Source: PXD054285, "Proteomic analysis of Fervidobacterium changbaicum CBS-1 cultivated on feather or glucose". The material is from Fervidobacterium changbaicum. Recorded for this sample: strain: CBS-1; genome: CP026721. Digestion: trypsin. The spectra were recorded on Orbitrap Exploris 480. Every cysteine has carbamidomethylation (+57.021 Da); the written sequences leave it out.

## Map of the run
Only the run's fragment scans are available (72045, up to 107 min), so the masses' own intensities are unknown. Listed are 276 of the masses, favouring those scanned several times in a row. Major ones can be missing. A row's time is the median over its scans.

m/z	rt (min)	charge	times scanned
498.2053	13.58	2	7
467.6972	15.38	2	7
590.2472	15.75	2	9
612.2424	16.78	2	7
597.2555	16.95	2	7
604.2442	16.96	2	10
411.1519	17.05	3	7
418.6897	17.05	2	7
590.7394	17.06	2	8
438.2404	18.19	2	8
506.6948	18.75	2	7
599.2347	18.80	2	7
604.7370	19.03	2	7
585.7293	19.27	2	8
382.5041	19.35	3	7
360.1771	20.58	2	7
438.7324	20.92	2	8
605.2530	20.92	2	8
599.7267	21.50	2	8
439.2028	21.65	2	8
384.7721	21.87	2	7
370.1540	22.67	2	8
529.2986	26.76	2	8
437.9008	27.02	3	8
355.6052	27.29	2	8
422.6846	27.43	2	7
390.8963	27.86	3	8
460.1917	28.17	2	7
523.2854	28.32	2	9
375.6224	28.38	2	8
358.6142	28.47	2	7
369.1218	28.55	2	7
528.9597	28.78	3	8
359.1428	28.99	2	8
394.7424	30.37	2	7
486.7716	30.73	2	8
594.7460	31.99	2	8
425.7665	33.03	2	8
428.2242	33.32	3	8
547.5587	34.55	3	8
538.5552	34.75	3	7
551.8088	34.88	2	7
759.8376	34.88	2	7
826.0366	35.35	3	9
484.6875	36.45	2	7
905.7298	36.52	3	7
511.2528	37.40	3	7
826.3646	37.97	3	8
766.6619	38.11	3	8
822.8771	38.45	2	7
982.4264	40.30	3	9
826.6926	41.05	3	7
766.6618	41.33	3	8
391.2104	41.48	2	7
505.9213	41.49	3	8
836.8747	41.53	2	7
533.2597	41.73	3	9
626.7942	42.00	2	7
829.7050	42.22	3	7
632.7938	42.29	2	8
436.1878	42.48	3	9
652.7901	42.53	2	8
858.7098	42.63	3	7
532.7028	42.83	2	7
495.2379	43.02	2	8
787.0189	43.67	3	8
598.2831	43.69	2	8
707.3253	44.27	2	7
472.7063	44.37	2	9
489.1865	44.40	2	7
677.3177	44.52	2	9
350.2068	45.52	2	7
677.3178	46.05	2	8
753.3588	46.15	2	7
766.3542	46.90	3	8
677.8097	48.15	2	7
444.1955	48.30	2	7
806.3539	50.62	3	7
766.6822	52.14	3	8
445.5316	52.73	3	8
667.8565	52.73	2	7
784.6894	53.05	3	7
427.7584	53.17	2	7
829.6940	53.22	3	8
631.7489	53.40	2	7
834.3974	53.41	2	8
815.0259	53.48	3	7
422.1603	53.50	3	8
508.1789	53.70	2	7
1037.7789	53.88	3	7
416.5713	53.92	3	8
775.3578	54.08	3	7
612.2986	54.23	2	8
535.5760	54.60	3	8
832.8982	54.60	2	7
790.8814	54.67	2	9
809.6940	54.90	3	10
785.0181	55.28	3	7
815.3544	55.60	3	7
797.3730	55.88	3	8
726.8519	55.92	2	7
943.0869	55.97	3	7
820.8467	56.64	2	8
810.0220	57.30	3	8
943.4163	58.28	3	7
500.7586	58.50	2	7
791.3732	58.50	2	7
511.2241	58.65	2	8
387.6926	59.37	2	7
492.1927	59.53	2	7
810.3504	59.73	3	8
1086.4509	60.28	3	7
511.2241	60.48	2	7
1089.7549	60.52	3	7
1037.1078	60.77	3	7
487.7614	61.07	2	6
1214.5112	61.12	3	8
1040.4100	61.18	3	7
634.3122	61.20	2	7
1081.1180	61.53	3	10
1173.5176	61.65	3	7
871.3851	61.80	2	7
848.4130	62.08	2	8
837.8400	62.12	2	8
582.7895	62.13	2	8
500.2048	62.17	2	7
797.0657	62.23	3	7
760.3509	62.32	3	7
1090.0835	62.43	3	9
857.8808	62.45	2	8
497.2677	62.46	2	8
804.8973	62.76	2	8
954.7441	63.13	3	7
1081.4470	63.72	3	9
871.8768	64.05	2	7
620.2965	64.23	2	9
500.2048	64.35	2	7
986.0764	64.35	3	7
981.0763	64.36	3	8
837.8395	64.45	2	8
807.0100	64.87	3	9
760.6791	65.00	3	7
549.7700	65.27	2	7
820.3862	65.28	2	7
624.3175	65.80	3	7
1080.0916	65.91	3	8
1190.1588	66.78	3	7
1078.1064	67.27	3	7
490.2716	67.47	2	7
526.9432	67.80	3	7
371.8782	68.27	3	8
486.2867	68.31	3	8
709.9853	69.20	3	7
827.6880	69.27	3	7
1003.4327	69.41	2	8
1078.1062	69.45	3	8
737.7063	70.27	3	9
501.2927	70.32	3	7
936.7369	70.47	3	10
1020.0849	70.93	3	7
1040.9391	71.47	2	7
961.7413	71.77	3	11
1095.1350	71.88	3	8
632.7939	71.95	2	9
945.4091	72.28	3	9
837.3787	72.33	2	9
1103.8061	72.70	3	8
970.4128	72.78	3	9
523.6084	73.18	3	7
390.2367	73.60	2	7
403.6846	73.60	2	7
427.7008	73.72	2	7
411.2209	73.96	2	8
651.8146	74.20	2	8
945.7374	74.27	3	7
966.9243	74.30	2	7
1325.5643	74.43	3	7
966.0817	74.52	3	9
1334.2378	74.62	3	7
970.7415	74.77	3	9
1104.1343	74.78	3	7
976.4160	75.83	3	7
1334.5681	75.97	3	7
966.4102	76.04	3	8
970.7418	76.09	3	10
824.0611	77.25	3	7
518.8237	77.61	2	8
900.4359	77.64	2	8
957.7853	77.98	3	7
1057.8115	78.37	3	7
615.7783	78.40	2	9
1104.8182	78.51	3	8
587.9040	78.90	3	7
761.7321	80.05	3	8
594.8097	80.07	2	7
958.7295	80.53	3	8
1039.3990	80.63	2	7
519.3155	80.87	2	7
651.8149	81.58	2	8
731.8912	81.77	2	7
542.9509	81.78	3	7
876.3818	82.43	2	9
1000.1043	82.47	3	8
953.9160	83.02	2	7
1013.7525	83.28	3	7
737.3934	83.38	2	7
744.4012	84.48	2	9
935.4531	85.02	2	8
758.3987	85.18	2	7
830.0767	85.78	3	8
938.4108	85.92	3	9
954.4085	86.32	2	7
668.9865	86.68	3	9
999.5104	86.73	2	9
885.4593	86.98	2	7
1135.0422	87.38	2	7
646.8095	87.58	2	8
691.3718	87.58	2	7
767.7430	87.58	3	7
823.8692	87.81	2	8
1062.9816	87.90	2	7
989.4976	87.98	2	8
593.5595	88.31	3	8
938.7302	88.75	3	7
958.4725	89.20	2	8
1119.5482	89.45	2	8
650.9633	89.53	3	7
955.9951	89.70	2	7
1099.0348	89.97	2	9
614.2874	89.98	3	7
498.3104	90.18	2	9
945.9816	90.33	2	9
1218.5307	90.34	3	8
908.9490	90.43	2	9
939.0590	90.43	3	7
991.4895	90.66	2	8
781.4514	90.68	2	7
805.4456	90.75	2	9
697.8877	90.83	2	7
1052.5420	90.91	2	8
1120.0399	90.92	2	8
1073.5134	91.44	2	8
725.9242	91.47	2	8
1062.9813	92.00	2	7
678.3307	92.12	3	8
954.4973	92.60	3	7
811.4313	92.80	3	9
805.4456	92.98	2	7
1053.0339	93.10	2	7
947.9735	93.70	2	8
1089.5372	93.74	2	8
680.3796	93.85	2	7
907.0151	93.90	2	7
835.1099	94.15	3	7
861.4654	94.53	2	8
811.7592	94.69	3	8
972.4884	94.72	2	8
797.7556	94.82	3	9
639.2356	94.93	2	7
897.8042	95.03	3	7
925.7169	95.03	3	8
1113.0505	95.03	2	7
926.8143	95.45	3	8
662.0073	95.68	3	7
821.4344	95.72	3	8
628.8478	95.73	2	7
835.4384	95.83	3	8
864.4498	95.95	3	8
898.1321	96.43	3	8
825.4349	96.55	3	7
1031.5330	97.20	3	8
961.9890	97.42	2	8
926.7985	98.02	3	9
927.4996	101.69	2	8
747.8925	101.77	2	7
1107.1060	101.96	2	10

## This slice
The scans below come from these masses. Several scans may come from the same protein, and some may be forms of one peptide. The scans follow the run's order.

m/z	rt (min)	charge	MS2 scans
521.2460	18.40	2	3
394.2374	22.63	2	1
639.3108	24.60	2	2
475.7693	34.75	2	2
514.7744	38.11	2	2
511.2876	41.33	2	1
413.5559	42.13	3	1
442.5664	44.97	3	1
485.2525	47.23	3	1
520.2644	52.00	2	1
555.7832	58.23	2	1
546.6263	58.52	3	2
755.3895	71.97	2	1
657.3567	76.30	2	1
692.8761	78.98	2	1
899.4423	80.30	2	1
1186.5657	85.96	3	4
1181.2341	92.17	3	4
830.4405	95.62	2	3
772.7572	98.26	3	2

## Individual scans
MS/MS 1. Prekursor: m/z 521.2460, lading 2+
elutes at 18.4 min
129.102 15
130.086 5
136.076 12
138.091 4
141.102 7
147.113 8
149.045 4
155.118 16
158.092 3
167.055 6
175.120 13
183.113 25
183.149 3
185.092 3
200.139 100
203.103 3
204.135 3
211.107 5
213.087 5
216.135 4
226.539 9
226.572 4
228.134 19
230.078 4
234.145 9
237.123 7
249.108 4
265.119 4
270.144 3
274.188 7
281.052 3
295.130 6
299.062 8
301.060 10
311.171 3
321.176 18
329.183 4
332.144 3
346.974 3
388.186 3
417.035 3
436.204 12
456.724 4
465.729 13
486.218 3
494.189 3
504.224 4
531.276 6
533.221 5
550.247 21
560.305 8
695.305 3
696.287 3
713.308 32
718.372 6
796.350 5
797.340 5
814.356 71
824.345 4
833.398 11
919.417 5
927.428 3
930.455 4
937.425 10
First choice: NLTYNDSSK 99%
Explained peaks:
- 147.113: y1
- 234.145: y2
- 321.176: y3
- 436.204: y4
- 550.247: y5
- 713.308: y6
- 814.356: y7
- 228.134: b2
- 329.183: b3
- 129.102: y1-H2O
- 130.086: y1-NH3
- 216.135: y2-H2O
- 533.221: y5-NH3
- 695.305: y6-H2O
- 696.287: y6-NH3
- 796.350: y7-H2O
- 211.107: b2-NH3
- 311.171: b3-H2O
- 200.139: a2
- 230.078: int(ND)
- 237.123: int(TY-CO)
- 265.119: int(TY)
- 494.189: int(TYND)
- 136.076: immonium Y

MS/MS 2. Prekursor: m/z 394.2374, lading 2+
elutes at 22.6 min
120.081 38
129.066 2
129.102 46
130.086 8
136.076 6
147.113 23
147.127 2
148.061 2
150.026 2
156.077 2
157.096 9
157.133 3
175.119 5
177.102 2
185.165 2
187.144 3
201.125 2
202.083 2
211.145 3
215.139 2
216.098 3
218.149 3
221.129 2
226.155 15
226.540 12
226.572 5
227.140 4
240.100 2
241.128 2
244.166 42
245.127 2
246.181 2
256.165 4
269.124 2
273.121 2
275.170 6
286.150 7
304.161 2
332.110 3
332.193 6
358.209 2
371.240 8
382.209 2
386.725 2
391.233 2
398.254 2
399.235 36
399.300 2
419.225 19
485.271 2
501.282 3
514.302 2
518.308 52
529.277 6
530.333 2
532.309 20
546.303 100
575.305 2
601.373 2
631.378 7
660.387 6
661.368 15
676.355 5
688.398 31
First choice: VGVLSGGAK 99%
Explained peaks:
- 147.113: y1
- 218.149: y2
- 275.170: y3
- 332.193: y4
- 419.225: y5
- 532.309: y6
- 631.378: y7
- 688.398: y8
- 157.096: b2
- 256.165: b3
- 130.086: y1-NH3
- 201.125: y2-NH3
- 514.302: y6-H2O
- 129.102: a2
- 202.083: int(SGG)
- 273.121: int(SGGA)

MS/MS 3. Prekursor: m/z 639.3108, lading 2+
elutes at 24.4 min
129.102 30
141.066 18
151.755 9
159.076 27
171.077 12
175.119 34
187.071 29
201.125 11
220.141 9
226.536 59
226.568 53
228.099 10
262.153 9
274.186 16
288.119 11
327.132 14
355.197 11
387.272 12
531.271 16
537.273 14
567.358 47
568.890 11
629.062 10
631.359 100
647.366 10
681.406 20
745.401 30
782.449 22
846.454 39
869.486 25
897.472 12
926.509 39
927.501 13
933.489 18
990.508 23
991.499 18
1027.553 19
First choice: ADTGSTNPM(+15.99)IVR 99%
Explained peaks:
- 175.119: y1
- 274.186: y2
- 387.272: y3
- 631.359: y5
- 745.401: y6
- 846.454: y7
- 933.489: y8
- 990.508: y9
- 187.071: b2
- 288.119: b3
- 567.358: y5-CH4SO
- 681.406: y6-CH4SO
- 782.449: y7-CH4SO
- 869.486: y8-CH4SO
- 926.509: y9-CH4SO
- 1027.553: y10-CH4SO
- 537.273: y10-H2O²⁺
- 327.132: b4-H2O
- 159.076: a2

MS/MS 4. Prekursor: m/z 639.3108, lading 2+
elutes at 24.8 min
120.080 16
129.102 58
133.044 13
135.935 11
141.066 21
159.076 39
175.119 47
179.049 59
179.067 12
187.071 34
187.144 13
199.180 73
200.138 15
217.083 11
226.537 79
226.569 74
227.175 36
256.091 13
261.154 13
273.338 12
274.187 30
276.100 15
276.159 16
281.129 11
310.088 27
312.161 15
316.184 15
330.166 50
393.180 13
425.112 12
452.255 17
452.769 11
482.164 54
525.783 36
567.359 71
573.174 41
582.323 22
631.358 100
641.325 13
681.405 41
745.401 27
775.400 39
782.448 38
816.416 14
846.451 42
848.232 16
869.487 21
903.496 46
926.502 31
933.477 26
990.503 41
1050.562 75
Same precursor as scan 3 and at about the same time. The peaks in common include that scan's b2, y1, y2, y5, y6, y7, y8 and y9.
First choice: ADTGSTNPM(+15.99)IVR 99%
Explained peaks:
- 175.119: y1
- 274.187: y2
- 631.358: y5
- 745.401: y6
- 846.451: y7
- 933.477: y8
- 990.503: y9
- 187.071: b2
- 567.359: y5-CH4SO
- 681.405: y6-CH4SO
- 782.448: y7-CH4SO
- 869.487: y8-CH4SO
- 926.502: y9-CH4SO
- 159.076: a2

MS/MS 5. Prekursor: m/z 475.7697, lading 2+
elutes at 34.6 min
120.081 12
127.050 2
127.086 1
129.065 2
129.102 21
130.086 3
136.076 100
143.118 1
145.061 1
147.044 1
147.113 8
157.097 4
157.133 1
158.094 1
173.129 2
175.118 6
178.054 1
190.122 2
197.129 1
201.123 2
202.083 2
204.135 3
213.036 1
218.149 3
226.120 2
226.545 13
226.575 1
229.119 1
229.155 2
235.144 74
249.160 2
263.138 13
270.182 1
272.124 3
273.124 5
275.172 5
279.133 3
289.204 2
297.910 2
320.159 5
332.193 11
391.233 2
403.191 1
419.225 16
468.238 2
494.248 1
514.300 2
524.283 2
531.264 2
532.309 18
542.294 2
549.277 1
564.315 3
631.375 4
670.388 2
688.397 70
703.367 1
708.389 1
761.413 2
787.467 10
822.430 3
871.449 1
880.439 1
Relative to scan 2, the neutral mass is about 163.06 Da heavier. The peaks in common include that scan's y1, y2, y3, y4, y7 and y8. Shifted by that mass: that scan's b2 to 320.159 (b3 here), b3 to 419.225 (b4 here).
First choice: YVGVLSGGAK 99%
Explained peaks:
- 147.113: y1
- 218.149: y2
- 275.172: y3
- 332.193: y4
- 631.375: y7
- 688.397: y8
- 787.467: y9
- 263.138: b2
- 320.159: b3
- 419.225: b4
- 532.309: b5
- 129.102: y1-H2O
- 130.086: y1-NH3
- 201.123: y2-NH3
- 670.388: y8-H2O
- 514.300: b5-H2O
- 235.144: a2
- 391.233: a4
- 127.050: int(SG-H2O)
- 129.065: int(GA)
- 145.061: int(SG)
- 157.097: int(VG)
- 202.083: int(SGG)
- 270.182: int(GVL)
- 136.076: immonium Y

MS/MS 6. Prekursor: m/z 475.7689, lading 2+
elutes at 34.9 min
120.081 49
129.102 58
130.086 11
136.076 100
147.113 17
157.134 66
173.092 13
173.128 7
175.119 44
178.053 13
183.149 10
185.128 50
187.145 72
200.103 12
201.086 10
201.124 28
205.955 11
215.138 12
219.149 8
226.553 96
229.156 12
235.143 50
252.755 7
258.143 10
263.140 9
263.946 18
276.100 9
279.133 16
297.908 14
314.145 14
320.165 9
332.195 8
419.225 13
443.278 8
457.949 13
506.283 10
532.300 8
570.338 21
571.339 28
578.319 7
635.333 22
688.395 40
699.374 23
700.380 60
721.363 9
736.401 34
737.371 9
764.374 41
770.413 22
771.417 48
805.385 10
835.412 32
Same precursor as scan 5 and at about the same time. Shared peaks include scan 5's b2, b3, b4, y1, y4 and y8.
First choice: YVGVLSGGAK 65%
Explained peaks:
- 147.113: y1
- 332.195: y4
- 532.300: y6
- 688.395: y8
- 263.140: b2
- 320.165: b3
- 419.225: b4
- 129.102: y1-H2O
- 130.086: y1-NH3
- 201.124: y2-NH3
- 258.143: y3-NH3
- 235.143: a2
- 136.076: immonium Y

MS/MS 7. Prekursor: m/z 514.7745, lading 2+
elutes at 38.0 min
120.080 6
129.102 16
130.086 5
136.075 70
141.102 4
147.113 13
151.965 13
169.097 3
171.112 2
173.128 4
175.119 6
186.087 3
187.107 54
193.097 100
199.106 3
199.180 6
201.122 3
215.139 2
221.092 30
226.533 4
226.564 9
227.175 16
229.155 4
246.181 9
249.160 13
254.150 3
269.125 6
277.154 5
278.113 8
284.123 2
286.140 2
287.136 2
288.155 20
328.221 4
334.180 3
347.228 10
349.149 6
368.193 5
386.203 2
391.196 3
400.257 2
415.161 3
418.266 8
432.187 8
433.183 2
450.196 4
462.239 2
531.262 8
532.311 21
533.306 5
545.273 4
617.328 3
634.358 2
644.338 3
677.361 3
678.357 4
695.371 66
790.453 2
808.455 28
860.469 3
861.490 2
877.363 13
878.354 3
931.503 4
First choice: GYIYNATVK 99%
Explained peaks:
- 147.113: y1
- 246.181: y2
- 347.228: y3
- 418.266: y4
- 532.311: y5
- 695.371: y6
- 808.455: y7
- 221.092: b2
- 334.180: b3
- 129.102: y1-H2O
- 130.086: y1-NH3
- 229.155: y2-NH3
- 400.257: y4-H2O
- 201.122: y4-NH3²⁺
- 677.361: y6-H2O
- 193.097: a2
- 186.087: int(NA)
- 249.160: int(YI-CO)
- 269.125: int(NAT-H2O)
- 277.154: int(YI)
- 278.113: int(YN)
- 287.136: int(NAT)
- 349.149: int(YNA)
- 386.203: int(NATV)
- 391.196: int(IYN)
- 450.196: int(YNAT)
- 136.075: immonium Y

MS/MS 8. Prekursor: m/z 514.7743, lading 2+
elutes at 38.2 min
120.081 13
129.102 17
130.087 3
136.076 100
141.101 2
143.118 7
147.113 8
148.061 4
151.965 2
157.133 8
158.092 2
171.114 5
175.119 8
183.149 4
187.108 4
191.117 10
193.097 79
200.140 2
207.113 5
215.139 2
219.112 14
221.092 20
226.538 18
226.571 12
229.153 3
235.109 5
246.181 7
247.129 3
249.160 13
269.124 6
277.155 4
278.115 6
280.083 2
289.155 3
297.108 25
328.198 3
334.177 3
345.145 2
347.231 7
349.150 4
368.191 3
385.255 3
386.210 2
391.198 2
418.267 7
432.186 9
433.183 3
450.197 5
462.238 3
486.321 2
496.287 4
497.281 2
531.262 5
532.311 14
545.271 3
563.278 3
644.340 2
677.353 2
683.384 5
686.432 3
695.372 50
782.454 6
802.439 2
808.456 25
The same precursor as scan 7 and at about the same time. Shared peaks include that scan's b3, y1, y2, y3, y4, y5, y6 and y7.
First choice: GYIYNATVK 99%
Explained peaks:
- 147.113: y1
- 246.181: y2
- 347.231: y3
- 418.267: y4
- 532.311: y5
- 695.372: y6
- 808.456: y7
- 221.092: b2
- 334.177: b3
- 129.102: y1-H2O
- 130.087: y1-NH3
- 229.153: y2-NH3
- 677.353: y6-H2O
- 193.097: a2
- 249.160: int(YI-CO)
- 277.155: int(YI)
- 278.115: int(YN)
- 349.150: int(YNA)
- 391.198: int(IYN)
- 450.197: int(YNAT)
- 462.238: int(IYNA)
- 136.076: immonium Y

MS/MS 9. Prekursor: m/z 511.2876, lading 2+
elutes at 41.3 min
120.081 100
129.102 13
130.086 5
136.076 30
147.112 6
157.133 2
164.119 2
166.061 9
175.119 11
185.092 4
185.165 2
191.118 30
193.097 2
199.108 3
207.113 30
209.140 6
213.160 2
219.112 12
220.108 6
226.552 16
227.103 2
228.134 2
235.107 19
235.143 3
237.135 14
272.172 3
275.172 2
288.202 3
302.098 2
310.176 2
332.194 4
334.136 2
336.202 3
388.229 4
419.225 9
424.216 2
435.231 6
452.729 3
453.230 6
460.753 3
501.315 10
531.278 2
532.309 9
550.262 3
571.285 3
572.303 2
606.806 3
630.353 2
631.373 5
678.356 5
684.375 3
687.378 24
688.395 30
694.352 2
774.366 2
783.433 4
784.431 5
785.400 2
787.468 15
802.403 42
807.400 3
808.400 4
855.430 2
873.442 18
Relative to scan 5, this peptide measures about 71.04 Da heavier. Shared peaks include scan 5's y1, y3, y4, y7, y8 and y9.
First choice: AYVGVLSGGAK 99%
Explained peaks:
- 147.112: y1
- 275.172: y3
- 332.194: y4
- 419.225: y5
- 532.309: y6
- 631.373: y7
- 688.395: y8
- 787.468: y9
- 235.107: b2
- 129.102: y1-H2O
- 130.086: y1-NH3
- 207.113: a2
- 136.076: immonium Y

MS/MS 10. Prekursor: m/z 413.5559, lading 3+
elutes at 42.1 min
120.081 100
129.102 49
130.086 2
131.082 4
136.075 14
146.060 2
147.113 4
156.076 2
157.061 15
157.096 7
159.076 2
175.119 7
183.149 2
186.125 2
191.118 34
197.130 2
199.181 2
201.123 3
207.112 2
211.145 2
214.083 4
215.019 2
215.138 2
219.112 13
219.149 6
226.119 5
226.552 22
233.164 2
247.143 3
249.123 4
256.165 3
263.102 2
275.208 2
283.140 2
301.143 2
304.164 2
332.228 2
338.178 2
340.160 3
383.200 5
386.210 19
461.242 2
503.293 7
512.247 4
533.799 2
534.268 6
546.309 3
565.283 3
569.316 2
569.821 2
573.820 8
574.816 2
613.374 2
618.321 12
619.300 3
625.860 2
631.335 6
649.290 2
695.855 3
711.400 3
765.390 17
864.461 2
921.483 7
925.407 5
First choice: AFVGVFDGNGKK 99%
Explained peaks:
- 147.113: y1
- 275.208: y2
- 332.228: y3
- 503.293: y5
- 618.321: y6
- 765.390: y7
- 383.200: y7²⁺
- 864.461: y8
- 921.483: y9
- 461.242: y9²⁺
- 219.112: b2
- 129.102: y1-H2O
- 130.086: y1-NH3
- 191.118: a2
- 157.096: int(VG)
- 186.125: int(GK)
- 219.149: int(FV-CO)
- 247.143: int(FV)
- 256.165: int(VGV)
- 263.102: int(FD)
- 304.164: int(FVG)
- 120.081: immonium F

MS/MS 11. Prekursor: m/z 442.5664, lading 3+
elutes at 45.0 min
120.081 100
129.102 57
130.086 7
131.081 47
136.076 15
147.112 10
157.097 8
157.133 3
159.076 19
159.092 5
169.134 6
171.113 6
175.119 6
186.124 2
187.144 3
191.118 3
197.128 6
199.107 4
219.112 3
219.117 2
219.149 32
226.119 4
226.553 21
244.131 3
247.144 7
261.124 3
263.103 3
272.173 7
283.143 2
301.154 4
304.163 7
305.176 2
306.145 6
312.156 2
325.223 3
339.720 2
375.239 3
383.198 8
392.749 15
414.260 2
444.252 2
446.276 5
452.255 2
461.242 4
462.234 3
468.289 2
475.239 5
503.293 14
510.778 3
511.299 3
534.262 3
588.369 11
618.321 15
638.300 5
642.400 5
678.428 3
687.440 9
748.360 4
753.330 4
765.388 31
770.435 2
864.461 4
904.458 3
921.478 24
Compared with scan 10, the neutral mass is about 87.03 Da heavier. Shared peaks include that scan's y1, y5, y6, y7, y7²⁺, y8, y9 and y9²⁺. Shifted by that mass: that scan's b2 to 306.145 (b3 here).
First choice: SAFVGVFDGNGKK 99%
Explained peaks:
- 147.112: y1
- 446.276: y4
- 503.293: y5
- 618.321: y6
- 765.388: y7
- 383.198: y7²⁺
- 864.461: y8
- 921.478: y9
- 461.242: y9²⁺
- 510.778: y10²⁺
- 159.076: b2
- 306.145: b3
- 462.234: b5
- 129.102: y1-H2O
- 130.086: y1-NH3
- 301.154: y6-NH3²⁺
- 748.360: y7-NH3
- 904.458: y9-NH3
- 131.081: a2
- 157.097: int(VG)
- 186.124: int(GK)
- 191.118: int(AF-CO)
- 219.112: int(AF)
- 219.149: int(FV-CO)
- 247.144: int(FV)
- 263.103: int(FD)
- 304.163: int(FVG)
- 120.081: immonium F

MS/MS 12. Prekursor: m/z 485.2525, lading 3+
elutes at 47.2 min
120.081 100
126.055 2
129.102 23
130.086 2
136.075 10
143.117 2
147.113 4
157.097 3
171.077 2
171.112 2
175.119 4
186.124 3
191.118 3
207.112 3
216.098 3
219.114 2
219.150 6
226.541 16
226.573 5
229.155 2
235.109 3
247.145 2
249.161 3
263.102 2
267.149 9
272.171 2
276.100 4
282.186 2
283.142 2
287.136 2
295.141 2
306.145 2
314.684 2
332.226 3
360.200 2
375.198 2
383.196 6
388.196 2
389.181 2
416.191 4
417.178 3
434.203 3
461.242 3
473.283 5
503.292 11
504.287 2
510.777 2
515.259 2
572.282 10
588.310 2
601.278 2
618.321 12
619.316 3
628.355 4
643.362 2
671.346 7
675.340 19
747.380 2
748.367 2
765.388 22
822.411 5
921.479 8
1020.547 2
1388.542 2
Against scan 11, the neutral mass is about 128.06 Da heavier. Recurring here: that scan's y1, y5, y6, y7, y7²⁺, y9, y9²⁺ and y10²⁺. Shifted by that mass: scan 11's b2 to 287.136 (b3 here), b3 to 434.203 (b4 here).
First choice: QSAFVGVFDGNGKK 99%
Explained peaks:
- 147.113: y1
- 332.226: y3
- 503.292: y5
- 618.321: y6
- 765.388: y7
- 383.196: y7²⁺
- 921.479: y9
- 461.242: y9²⁺
- 1020.547: y10
- 510.777: y10²⁺
- 216.098: b2
- 287.136: b3
- 434.203: b4
- 129.102: y1-H2O
- 130.086: y1-NH3
- 747.380: y7-H2O
- 748.367: y7-NH3
- 416.191: b4-H2O
- 417.178: b4-NH3
- 515.259: b5-H2O
- 572.282: b6-H2O
- 671.346: b7-H2O
- 157.097: int(VG)
- 186.124: int(GK)
- 191.118: int(AF-CO)
- 219.114: int(AF)
- 219.150: int(FV-CO)
- 235.109: int(FD-CO)
- 247.145: int(FV)
- 263.102: int(FD)
- 306.145: int(SAF)
- 120.081: immonium F

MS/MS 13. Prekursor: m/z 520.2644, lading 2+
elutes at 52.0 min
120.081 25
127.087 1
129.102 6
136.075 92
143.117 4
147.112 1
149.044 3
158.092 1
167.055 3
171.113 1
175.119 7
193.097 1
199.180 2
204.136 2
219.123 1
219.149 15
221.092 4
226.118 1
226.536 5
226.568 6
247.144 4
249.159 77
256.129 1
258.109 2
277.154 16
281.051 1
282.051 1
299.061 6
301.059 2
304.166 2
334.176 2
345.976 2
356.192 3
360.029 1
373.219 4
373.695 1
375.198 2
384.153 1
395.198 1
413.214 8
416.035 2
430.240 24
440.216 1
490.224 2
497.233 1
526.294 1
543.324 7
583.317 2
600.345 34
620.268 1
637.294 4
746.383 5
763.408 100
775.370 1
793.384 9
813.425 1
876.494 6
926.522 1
First choice: FVGVFDGNGK 90%
Explained peaks:
- 147.112: y1
- 204.136: y2
- 375.198: y4
- 490.224: y5
- 637.294: y6
- 793.384: y8
- 247.144: b2
- 304.166: b3
- 129.102: y1-H2O
- 620.268: y6-NH3
- 775.370: y8-H2O
- 219.149: a2
- 120.081: immonium F

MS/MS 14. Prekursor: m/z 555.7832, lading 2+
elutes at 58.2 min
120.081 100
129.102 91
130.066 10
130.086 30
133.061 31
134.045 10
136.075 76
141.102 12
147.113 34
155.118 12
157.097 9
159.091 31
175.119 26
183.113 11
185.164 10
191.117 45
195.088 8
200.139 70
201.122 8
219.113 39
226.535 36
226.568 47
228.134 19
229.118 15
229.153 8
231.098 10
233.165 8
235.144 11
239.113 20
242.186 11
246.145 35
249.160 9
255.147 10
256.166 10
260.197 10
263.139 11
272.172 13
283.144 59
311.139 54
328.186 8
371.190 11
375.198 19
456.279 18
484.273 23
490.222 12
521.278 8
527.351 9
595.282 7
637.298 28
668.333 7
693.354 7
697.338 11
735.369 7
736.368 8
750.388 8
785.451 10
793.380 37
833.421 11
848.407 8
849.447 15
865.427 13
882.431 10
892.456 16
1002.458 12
Against scan 13, this peptide measures about 71.04 Da heavier. Recurring here: scan 13's y1, y5 and y6. Shifted by that mass: that scan's b3 to 375.198 (b4 here).
First choice: AFVGVFDGNGK 99%
Explained peaks:
- 147.113: y1
- 490.222: y5
- 637.298: y6
- 892.456: y9
- 219.113: b2
- 375.198: b4
- 736.368: b7
- 793.380: b8
- 129.102: y1-H2O
- 130.086: y1-NH3
- 191.117: a2
- 256.166: int(VGV)
- 120.081: immonium F

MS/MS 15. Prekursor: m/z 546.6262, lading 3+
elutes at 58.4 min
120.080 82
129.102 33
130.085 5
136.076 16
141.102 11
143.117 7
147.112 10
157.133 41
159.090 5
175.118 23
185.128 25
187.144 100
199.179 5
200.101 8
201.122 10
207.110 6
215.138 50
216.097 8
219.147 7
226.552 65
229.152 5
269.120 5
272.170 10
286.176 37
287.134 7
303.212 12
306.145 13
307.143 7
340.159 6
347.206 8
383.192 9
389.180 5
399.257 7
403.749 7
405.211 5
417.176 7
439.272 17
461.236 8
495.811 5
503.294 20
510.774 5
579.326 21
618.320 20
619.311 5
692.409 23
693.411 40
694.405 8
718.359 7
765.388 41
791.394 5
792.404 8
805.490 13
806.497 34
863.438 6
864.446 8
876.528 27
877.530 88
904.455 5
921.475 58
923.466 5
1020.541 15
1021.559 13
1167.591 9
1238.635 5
Compared with scan 12, this peptide measures about 184.12 Da heavier. Shared peaks include that scan's y1, y5, y7, y7²⁺, y9, y9²⁺ and y10²⁺. Moved by the same mass: scan 12's b4 to 618.320 (b6 here).
First choice: LAQSAFVGVFDGNGKK 99%
Explained peaks:
- 147.112: y1
- 503.294: y5
- 765.388: y7
- 383.192: y7²⁺
- 864.446: y8
- 921.475: y9
- 461.236: y9²⁺
- 510.774: y10²⁺
- 1167.591: y11
- 1238.635: y12
- 185.128: b2
- 618.320: b6
- 1020.541: b10
- 129.102: y1-H2O
- 130.085: y1-NH3
- 904.455: y9-NH3
- 718.359: y14-H2O²⁺
- 157.133: a2
- 269.120: int(AQS-H2O)
- 287.134: int(AQS)
- 306.145: int(SAF)
- 405.211: int(SAFV)
- 120.080: immonium F

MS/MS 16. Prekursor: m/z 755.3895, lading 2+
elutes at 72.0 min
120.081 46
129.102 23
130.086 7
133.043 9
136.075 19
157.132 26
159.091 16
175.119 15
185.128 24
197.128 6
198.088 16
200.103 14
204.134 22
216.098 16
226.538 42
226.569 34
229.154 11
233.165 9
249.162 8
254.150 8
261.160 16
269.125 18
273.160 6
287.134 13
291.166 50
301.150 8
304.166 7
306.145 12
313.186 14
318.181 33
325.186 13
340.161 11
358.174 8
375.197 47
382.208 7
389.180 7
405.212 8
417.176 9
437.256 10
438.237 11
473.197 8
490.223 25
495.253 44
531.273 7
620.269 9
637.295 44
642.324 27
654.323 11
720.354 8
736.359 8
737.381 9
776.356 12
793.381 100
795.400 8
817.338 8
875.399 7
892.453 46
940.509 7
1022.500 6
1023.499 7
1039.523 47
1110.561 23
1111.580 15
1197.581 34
Relative to scan 15, this peptide measures about 128.09 Da lighter. Shared peaks include scan 15's b2. Moved by the same mass: that scan's y5 to 375.197 (y4 here), y7 to 637.295 (y6 here), y8 to 736.359 (y7 here), y9 to 793.381 (y8 here), y12 to 1110.561 (y11 here).
First choice: LAQSAFVGVFDGNGK 99%
Explained peaks:
- 204.134: y2
- 318.181: y3
- 375.197: y4
- 490.223: y5
- 637.295: y6
- 736.359: y7
- 793.381: y8
- 892.453: y9
- 1039.523: y10
- 1110.561: y11
- 1197.581: y12
- 185.128: b2
- 313.186: b3
- 129.102: y1-H2O
- 130.086: y1-NH3
- 301.150: y3-NH3
- 358.174: y4-NH3
- 473.197: y5-NH3
- 620.269: y6-NH3
- 776.356: y8-NH3
- 1022.500: y10-NH3
- 654.323: y13-H2O²⁺
- 382.208: b4-H2O
- 157.132: a2
- 198.088: int(QS-H2O)
- 200.103: int(AQ)
- 216.098: int(QS)
- 269.125: int(AQS-H2O)
- 287.134: int(AQS)
- 304.166: int(FVG)
- 306.145: int(SAF)
- 405.212: int(SAFV)
- 120.081: immonium F
- 1023.499: y10-NH3+i

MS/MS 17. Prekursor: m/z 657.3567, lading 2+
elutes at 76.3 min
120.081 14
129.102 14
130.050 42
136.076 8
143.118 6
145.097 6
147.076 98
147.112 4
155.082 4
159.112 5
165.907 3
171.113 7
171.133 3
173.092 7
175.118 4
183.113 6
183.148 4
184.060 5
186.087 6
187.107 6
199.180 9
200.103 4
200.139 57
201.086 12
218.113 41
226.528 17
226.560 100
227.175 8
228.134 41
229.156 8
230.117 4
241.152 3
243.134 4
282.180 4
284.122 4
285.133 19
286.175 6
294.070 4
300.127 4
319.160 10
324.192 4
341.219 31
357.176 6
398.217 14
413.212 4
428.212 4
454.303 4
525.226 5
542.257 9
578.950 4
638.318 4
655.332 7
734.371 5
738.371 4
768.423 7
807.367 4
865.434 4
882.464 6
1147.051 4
First choice: NLILENANITAQ 99%
Explained peaks:
- 147.076: y1
- 218.113: y2
- 319.160: y3
- 228.134: b2
- 341.219: b3
- 454.303: b4
- 768.423: b7
- 882.464: b8
- 130.050: y1-NH3
- 200.103: y2-H2O
- 201.086: y2-NH3
- 324.192: b3-NH3
- 865.434: b8-NH3
- 200.139: a2
- 145.097: int(TA-CO)
- 155.082: int(TA-H2O)
- 173.092: int(TA)
- 186.087: int(NA)
- 199.180: int(LI-CO)
- 227.175: int(LI)
- 243.134: int(LE)
- 286.175: int(ITA)
- 300.127: int(NAN)
- 357.176: int(LEN)
- 413.212: int(NANI)
- 428.212: int(LENA)

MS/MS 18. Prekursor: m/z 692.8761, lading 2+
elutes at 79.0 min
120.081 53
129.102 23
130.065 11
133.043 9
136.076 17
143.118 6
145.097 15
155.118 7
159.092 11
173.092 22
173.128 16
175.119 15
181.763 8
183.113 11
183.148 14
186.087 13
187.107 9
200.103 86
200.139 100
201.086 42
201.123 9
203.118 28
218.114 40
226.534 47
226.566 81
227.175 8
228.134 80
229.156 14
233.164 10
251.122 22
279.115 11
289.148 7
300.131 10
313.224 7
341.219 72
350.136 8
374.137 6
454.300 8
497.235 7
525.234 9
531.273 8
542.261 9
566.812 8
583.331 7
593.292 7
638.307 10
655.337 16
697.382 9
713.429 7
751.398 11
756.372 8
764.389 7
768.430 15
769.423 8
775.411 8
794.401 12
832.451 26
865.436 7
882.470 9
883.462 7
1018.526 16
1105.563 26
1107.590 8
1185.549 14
Against scan 17, the neutral mass is about 71.04 Da heavier. Recurring here: that scan's b2, b3, b4, b7 and b8. Moved by the same mass: scan 17's y1 to 218.114 (y2 here), y2 to 289.148 (y3 here).
First choice: NLILENANITAQA 99%
Explained peaks:
- 218.114: y2
- 289.148: y3
- 228.134: b2
- 341.219: b3
- 454.300: b4
- 697.382: b6
- 768.430: b7
- 882.470: b8
- 200.103: y2-H2O
- 201.086: y2-NH3
- 751.398: b7-NH3
- 865.436: b8-NH3
- 200.139: a2
- 313.224: a3
- 300.131: int(NAN)

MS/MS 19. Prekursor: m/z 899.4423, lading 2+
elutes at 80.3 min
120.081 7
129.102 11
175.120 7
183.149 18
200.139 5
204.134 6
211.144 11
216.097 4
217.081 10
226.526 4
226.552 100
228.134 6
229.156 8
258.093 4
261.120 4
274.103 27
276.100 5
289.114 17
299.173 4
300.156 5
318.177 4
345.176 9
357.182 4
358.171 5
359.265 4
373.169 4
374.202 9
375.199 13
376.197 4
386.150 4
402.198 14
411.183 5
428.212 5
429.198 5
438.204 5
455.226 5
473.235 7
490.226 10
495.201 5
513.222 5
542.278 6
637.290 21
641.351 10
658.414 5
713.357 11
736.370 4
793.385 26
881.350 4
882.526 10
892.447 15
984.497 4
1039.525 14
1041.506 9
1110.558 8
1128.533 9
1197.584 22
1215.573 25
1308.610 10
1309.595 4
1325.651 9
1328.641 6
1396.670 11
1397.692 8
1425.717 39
Relative to scan 16, the neutral mass is about 288.11 Da heavier. The peaks in common include scan 16's y5, y6, y7, y8, y9, y10, y11 and y12. Shifted by that mass: scan 16's b2 to 473.235 (b5 here).
First choice: SSNLAQSAFVGVFDGNGK 99%
Explained peaks:
- 204.134: y2
- 318.177: y3
- 375.199: y4
- 490.226: y5
- 637.290: y6
- 736.370: y7
- 793.385: y8
- 892.447: y9
- 1039.525: y10
- 1110.558: y11
- 1197.584: y12
- 1325.651: y13
- 1396.670: y14
- 289.114: b3
- 402.198: b4
- 473.235: b5
- 129.102: y1-H2O
- 358.171: y4-NH3
- 1308.610: y13-NH3
- 455.226: b5-H2O
- 261.120: a3
- 374.202: a4
- 299.173: int(NLA)
- 120.081: immonium F

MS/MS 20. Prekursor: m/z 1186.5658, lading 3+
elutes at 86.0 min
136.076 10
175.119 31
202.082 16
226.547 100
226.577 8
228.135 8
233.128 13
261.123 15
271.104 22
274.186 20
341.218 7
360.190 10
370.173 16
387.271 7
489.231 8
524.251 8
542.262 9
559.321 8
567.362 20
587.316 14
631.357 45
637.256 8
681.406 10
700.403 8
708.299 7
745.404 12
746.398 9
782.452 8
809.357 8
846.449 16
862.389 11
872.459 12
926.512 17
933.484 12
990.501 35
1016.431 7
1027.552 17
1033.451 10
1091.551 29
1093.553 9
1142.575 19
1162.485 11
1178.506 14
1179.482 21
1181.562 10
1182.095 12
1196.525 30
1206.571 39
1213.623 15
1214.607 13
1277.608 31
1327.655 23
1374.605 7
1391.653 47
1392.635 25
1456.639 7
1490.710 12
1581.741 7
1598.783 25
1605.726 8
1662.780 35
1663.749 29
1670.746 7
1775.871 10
Relative to scan 3, the neutral mass is about 2280.07 Da heavier. Recurring here: scan 3's y1, y2, y3, y5, y6, y7, y8 and y9.
First choice: NSSVTATNSGNYPYVGGLIGDVNADTGSTNPM(+15.99)IVR 99%
Explained peaks:
- 175.119: y1
- 274.186: y2
- 387.271: y3
- 631.357: y5
- 745.404: y6
- 846.449: y7
- 933.484: y8
- 990.501: y9
- 1091.551: y10
- 1206.571: y11
- 1277.608: y12
- 1391.653: y13
- 1490.710: y14
- 1605.726: y15
- 1662.780: y16
- 1775.871: y17
- 202.082: b2
- 489.231: b5
- 862.389: b9
- 1033.451: b11
- 1196.525: b12
- 1456.639: b14
- 567.362: y5-CH4SO
- 681.406: y6-CH4SO
- 782.452: y7-CH4SO
- 1027.552: y10-CH4SO
- 1142.575: y11-CH4SO
- 1213.623: y12-CH4SO
- 1327.655: y13-CH4SO
- 1374.605: y13-NH3
- 1598.783: y16-CH4SO
- 271.104: b3-H2O
- 370.173: b4-H2O
- 542.262: b6-H2O
- 1016.431: b11-NH3
- 1178.506: b12-H2O
- 1179.482: b12-NH3
- 261.123: a3
- 228.135: int(GGL)
- 341.218: int(GGLI)
- 360.190: int(PYV)
- 587.316: int(PYVGGL)
- 136.076: immonium Y

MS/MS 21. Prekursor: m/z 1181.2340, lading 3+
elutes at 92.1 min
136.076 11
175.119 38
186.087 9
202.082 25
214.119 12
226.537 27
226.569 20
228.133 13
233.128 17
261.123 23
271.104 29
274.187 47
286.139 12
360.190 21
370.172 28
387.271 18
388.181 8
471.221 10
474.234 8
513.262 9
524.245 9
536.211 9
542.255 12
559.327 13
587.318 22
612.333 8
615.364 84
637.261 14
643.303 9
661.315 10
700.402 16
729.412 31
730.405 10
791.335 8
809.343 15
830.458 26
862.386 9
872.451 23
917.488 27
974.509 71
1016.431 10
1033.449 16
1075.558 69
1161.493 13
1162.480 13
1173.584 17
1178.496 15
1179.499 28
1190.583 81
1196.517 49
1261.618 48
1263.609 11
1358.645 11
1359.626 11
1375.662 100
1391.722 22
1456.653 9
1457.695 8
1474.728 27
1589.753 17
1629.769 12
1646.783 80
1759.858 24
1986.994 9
Compared with scan 20, the neutral mass is about 16.00 Da lighter. The peaks in common include that scan's b2, b9, b11, b12, y1, y2 and y3. Moved by the same mass: scan 20's y5 to 615.364, y6 to 729.412, y7 to 830.458, y8 to 917.488, y9 to 974.509.
First choice: NSSVTATNSGNYPYVGGLIGDVNADTGSTNPMIVR 99%
Explained peaks:
- 175.119: y1
- 274.187: y2
- 387.271: y3
- 615.364: y5
- 729.412: y6
- 830.458: y7
- 917.488: y8
- 974.509: y9
- 1075.558: y10
- 1190.583: y11
- 1261.618: y12
- 1375.662: y13
- 1474.728: y14
- 1589.753: y15
- 1646.783: y16
- 1759.858: y17
- 1986.994: y20
- 1173.584: y23²⁺
- 202.082: b2
- 388.181: b4
- 661.315: b7
- 862.386: b9
- 1033.449: b11
- 1196.517: b12
- 1358.645: y13-NH3
- 1457.695: y14-NH3
- 1629.769: y16-NH3
- 271.104: b3-H2O
- 370.172: b4-H2O
- 471.221: b5-H2O
- 542.255: b6-H2O
- 643.303: b7-H2O
- 1016.431: b11-NH3
- 1178.496: b12-H2O
- 1179.499: b12-NH3
- 261.123: a3
- 360.190: a4
- 186.087: int(NA)
- 214.119: int(VN)
- 228.133: int(GGL)
- 286.139: int(IGD)
- 474.234: int(PYVGG)
- 587.318: int(PYVGGL)
- 136.076: immonium Y

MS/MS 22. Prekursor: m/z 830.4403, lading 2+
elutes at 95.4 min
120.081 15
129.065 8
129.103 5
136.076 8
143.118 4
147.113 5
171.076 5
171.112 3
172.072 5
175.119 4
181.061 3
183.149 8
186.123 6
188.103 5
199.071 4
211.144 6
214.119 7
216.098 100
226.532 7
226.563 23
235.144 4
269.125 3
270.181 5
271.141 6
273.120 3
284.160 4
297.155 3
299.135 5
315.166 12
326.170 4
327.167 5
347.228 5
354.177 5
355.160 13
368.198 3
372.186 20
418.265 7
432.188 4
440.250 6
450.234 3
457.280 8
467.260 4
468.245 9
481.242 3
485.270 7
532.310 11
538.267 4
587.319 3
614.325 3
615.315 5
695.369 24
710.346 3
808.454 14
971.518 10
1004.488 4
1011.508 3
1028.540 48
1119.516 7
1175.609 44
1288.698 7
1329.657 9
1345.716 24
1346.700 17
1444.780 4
Against scan 7, the neutral mass is about 631.33 Da heavier. The peaks in common include scan 7's y1, y3, y4, y5, y6 and y7.
First choice: TNVGLFGYIYNATVK 99%
Explained peaks:
- 147.113: y1
- 347.228: y3
- 418.265: y4
- 532.310: y5
- 695.369: y6
- 808.454: y7
- 971.518: y8
- 1028.540: y9
- 1175.609: y10
- 1288.698: y11
- 1345.716: y12
- 1444.780: y13
- 216.098: b2
- 315.166: b3
- 372.186: b4
- 485.270: b5
- 129.103: y1-H2O
- 1011.508: y9-NH3
- 199.071: b2-NH3
- 297.155: b3-H2O
- 354.177: b4-H2O
- 355.160: b4-NH3
- 467.260: b5-H2O
- 468.245: b5-NH3
- 614.325: b6-H2O
- 615.315: b6-NH3
- 188.103: a2
- 457.280: a5
- 143.118: int(GL-CO)
- 171.112: int(GL)
- 186.123: int(NV-CO)
- 214.119: int(NV)
- 270.181: int(VGL)
- 271.141: int(NVG)
- 481.242: int(LFGY)
- 120.081: immonium F
- 136.076: immonium Y

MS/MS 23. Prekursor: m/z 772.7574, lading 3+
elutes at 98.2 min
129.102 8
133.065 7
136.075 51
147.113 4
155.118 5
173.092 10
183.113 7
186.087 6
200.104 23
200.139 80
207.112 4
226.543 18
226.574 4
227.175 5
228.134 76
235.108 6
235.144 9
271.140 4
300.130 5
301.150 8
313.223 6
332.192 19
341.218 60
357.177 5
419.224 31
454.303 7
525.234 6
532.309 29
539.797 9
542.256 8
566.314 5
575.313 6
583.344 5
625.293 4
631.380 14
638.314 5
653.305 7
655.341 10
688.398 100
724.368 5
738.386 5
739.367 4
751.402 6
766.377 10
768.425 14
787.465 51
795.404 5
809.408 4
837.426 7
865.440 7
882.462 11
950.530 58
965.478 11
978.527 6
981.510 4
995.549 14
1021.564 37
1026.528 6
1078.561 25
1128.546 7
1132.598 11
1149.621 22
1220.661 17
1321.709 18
Against scan 18, this peptide measures about 931.51 Da heavier. Shared peaks include that scan's b2, b3, b4, b7 and b8. Moved by the same mass: that scan's y2 to 1149.621 (y12 here), y3 to 1220.661 (y13 here).
First choice: NLILENANITAQAYVGVLSGGAK 99%
Explained peaks:
- 147.113: y1
- 332.192: y4
- 419.224: y5
- 532.309: y6
- 631.380: y7
- 688.398: y8
- 787.465: y9
- 950.530: y10
- 1021.564: y11
- 1149.621: y12
- 575.313: y12²⁺
- 1220.661: y13
- 1321.709: y14
- 228.134: b2
- 341.218: b3
- 454.303: b4
- 583.344: b5
- 768.425: b7
- 882.462: b8
- 995.549: b9
- 129.102: y1-H2O
- 1132.598: y12-NH3
- 566.314: b5-NH3
- 751.402: b7-NH3
- 865.440: b8-NH3
- 978.527: b9-NH3
- 200.139: a2
- 313.223: a3
- 173.092: int(TA)
- 186.087: int(NA)
- 200.104: int(AQ)
- 207.112: int(AY-CO)
- 227.175: int(LI)
- 235.108: int(AY)
- 271.140: int(AQA)
- 300.130: int(NAN)
- 301.150: int(TAQ)
- 357.177: int(LEN)
- 136.075: immonium Y

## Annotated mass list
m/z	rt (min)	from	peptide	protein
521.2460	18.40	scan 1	NLTYNDSSK	GLUG domain-containing protein (A0ABX5QT97)
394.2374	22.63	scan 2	VGVLSGGAK	GLUG domain-containing protein (A0ABX5QT97)
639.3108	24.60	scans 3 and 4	ADTGSTNPM(+15.99)IVR	GLUG domain-containing protein (A0ABX5QT97)
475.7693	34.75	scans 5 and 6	YVGVLSGGAK	GLUG domain-containing protein (A0ABX5QT97)
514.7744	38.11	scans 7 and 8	GYIYNATVK	GLUG domain-containing protein (A0ABX5QT97)
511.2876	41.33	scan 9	AYVGVLSGGAK	GLUG domain-containing protein (A0ABX5QT97)
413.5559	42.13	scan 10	AFVGVFDGNGKK	GLUG domain-containing protein (A0ABX5QT97)
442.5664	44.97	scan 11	SAFVGVFDGNGKK	GLUG domain-containing protein (A0ABX5QT97)
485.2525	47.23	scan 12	QSAFVGVFDGNGKK	GLUG domain-containing protein (A0ABX5QT97)
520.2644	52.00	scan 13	FVGVFDGNGK	GLUG domain-containing protein (A0ABX5QT97)
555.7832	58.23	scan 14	AFVGVFDGNGK	GLUG domain-containing protein (A0ABX5QT97)
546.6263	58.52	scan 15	LAQSAFVGVFDGNGKK	GLUG domain-containing protein (A0ABX5QT97)
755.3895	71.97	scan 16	LAQSAFVGVFDGNGK	GLUG domain-containing protein (A0ABX5QT97)
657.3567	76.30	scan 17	NLILENANITAQ	GLUG domain-containing protein (A0ABX5QT97)
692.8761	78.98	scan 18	NLILENANITAQA	GLUG domain-containing protein (A0ABX5QT97)
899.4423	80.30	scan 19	SSNLAQSAFVGVFDGNGK	GLUG domain-containing protein (A0ABX5QT97)
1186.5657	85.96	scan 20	NSSVTATNSGNYPYVGGLIGDVNADTGSTNPM(+15.99)IVR	GLUG domain-containing protein (A0ABX5QT97)
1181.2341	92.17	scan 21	NSSVTATNSGNYPYVGGLIGDVNADTGSTNPMIVR	GLUG domain-containing protein (A0ABX5QT97)
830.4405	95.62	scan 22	TNVGLFGYIYNATVK	GLUG domain-containing protein (A0ABX5QT97)
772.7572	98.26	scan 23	NLILENANITAQAYVGVLSGGAK	GLUG domain-containing protein (A0ABX5QT97)

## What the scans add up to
- Scans 1, 2, 3, 4, 5, 7, 8, 9, 10, 11, 12, 13, 14, 15, 16, 17, 18, 19, 20, 21, 22 and 23: 19 peptides of GLUG domain-containing protein (CBS1_07545, A0ABX5QT97). These scans cover residues 467-485, 488-534 and 545-579 of its 747 residues. Scan 6 may belong here too.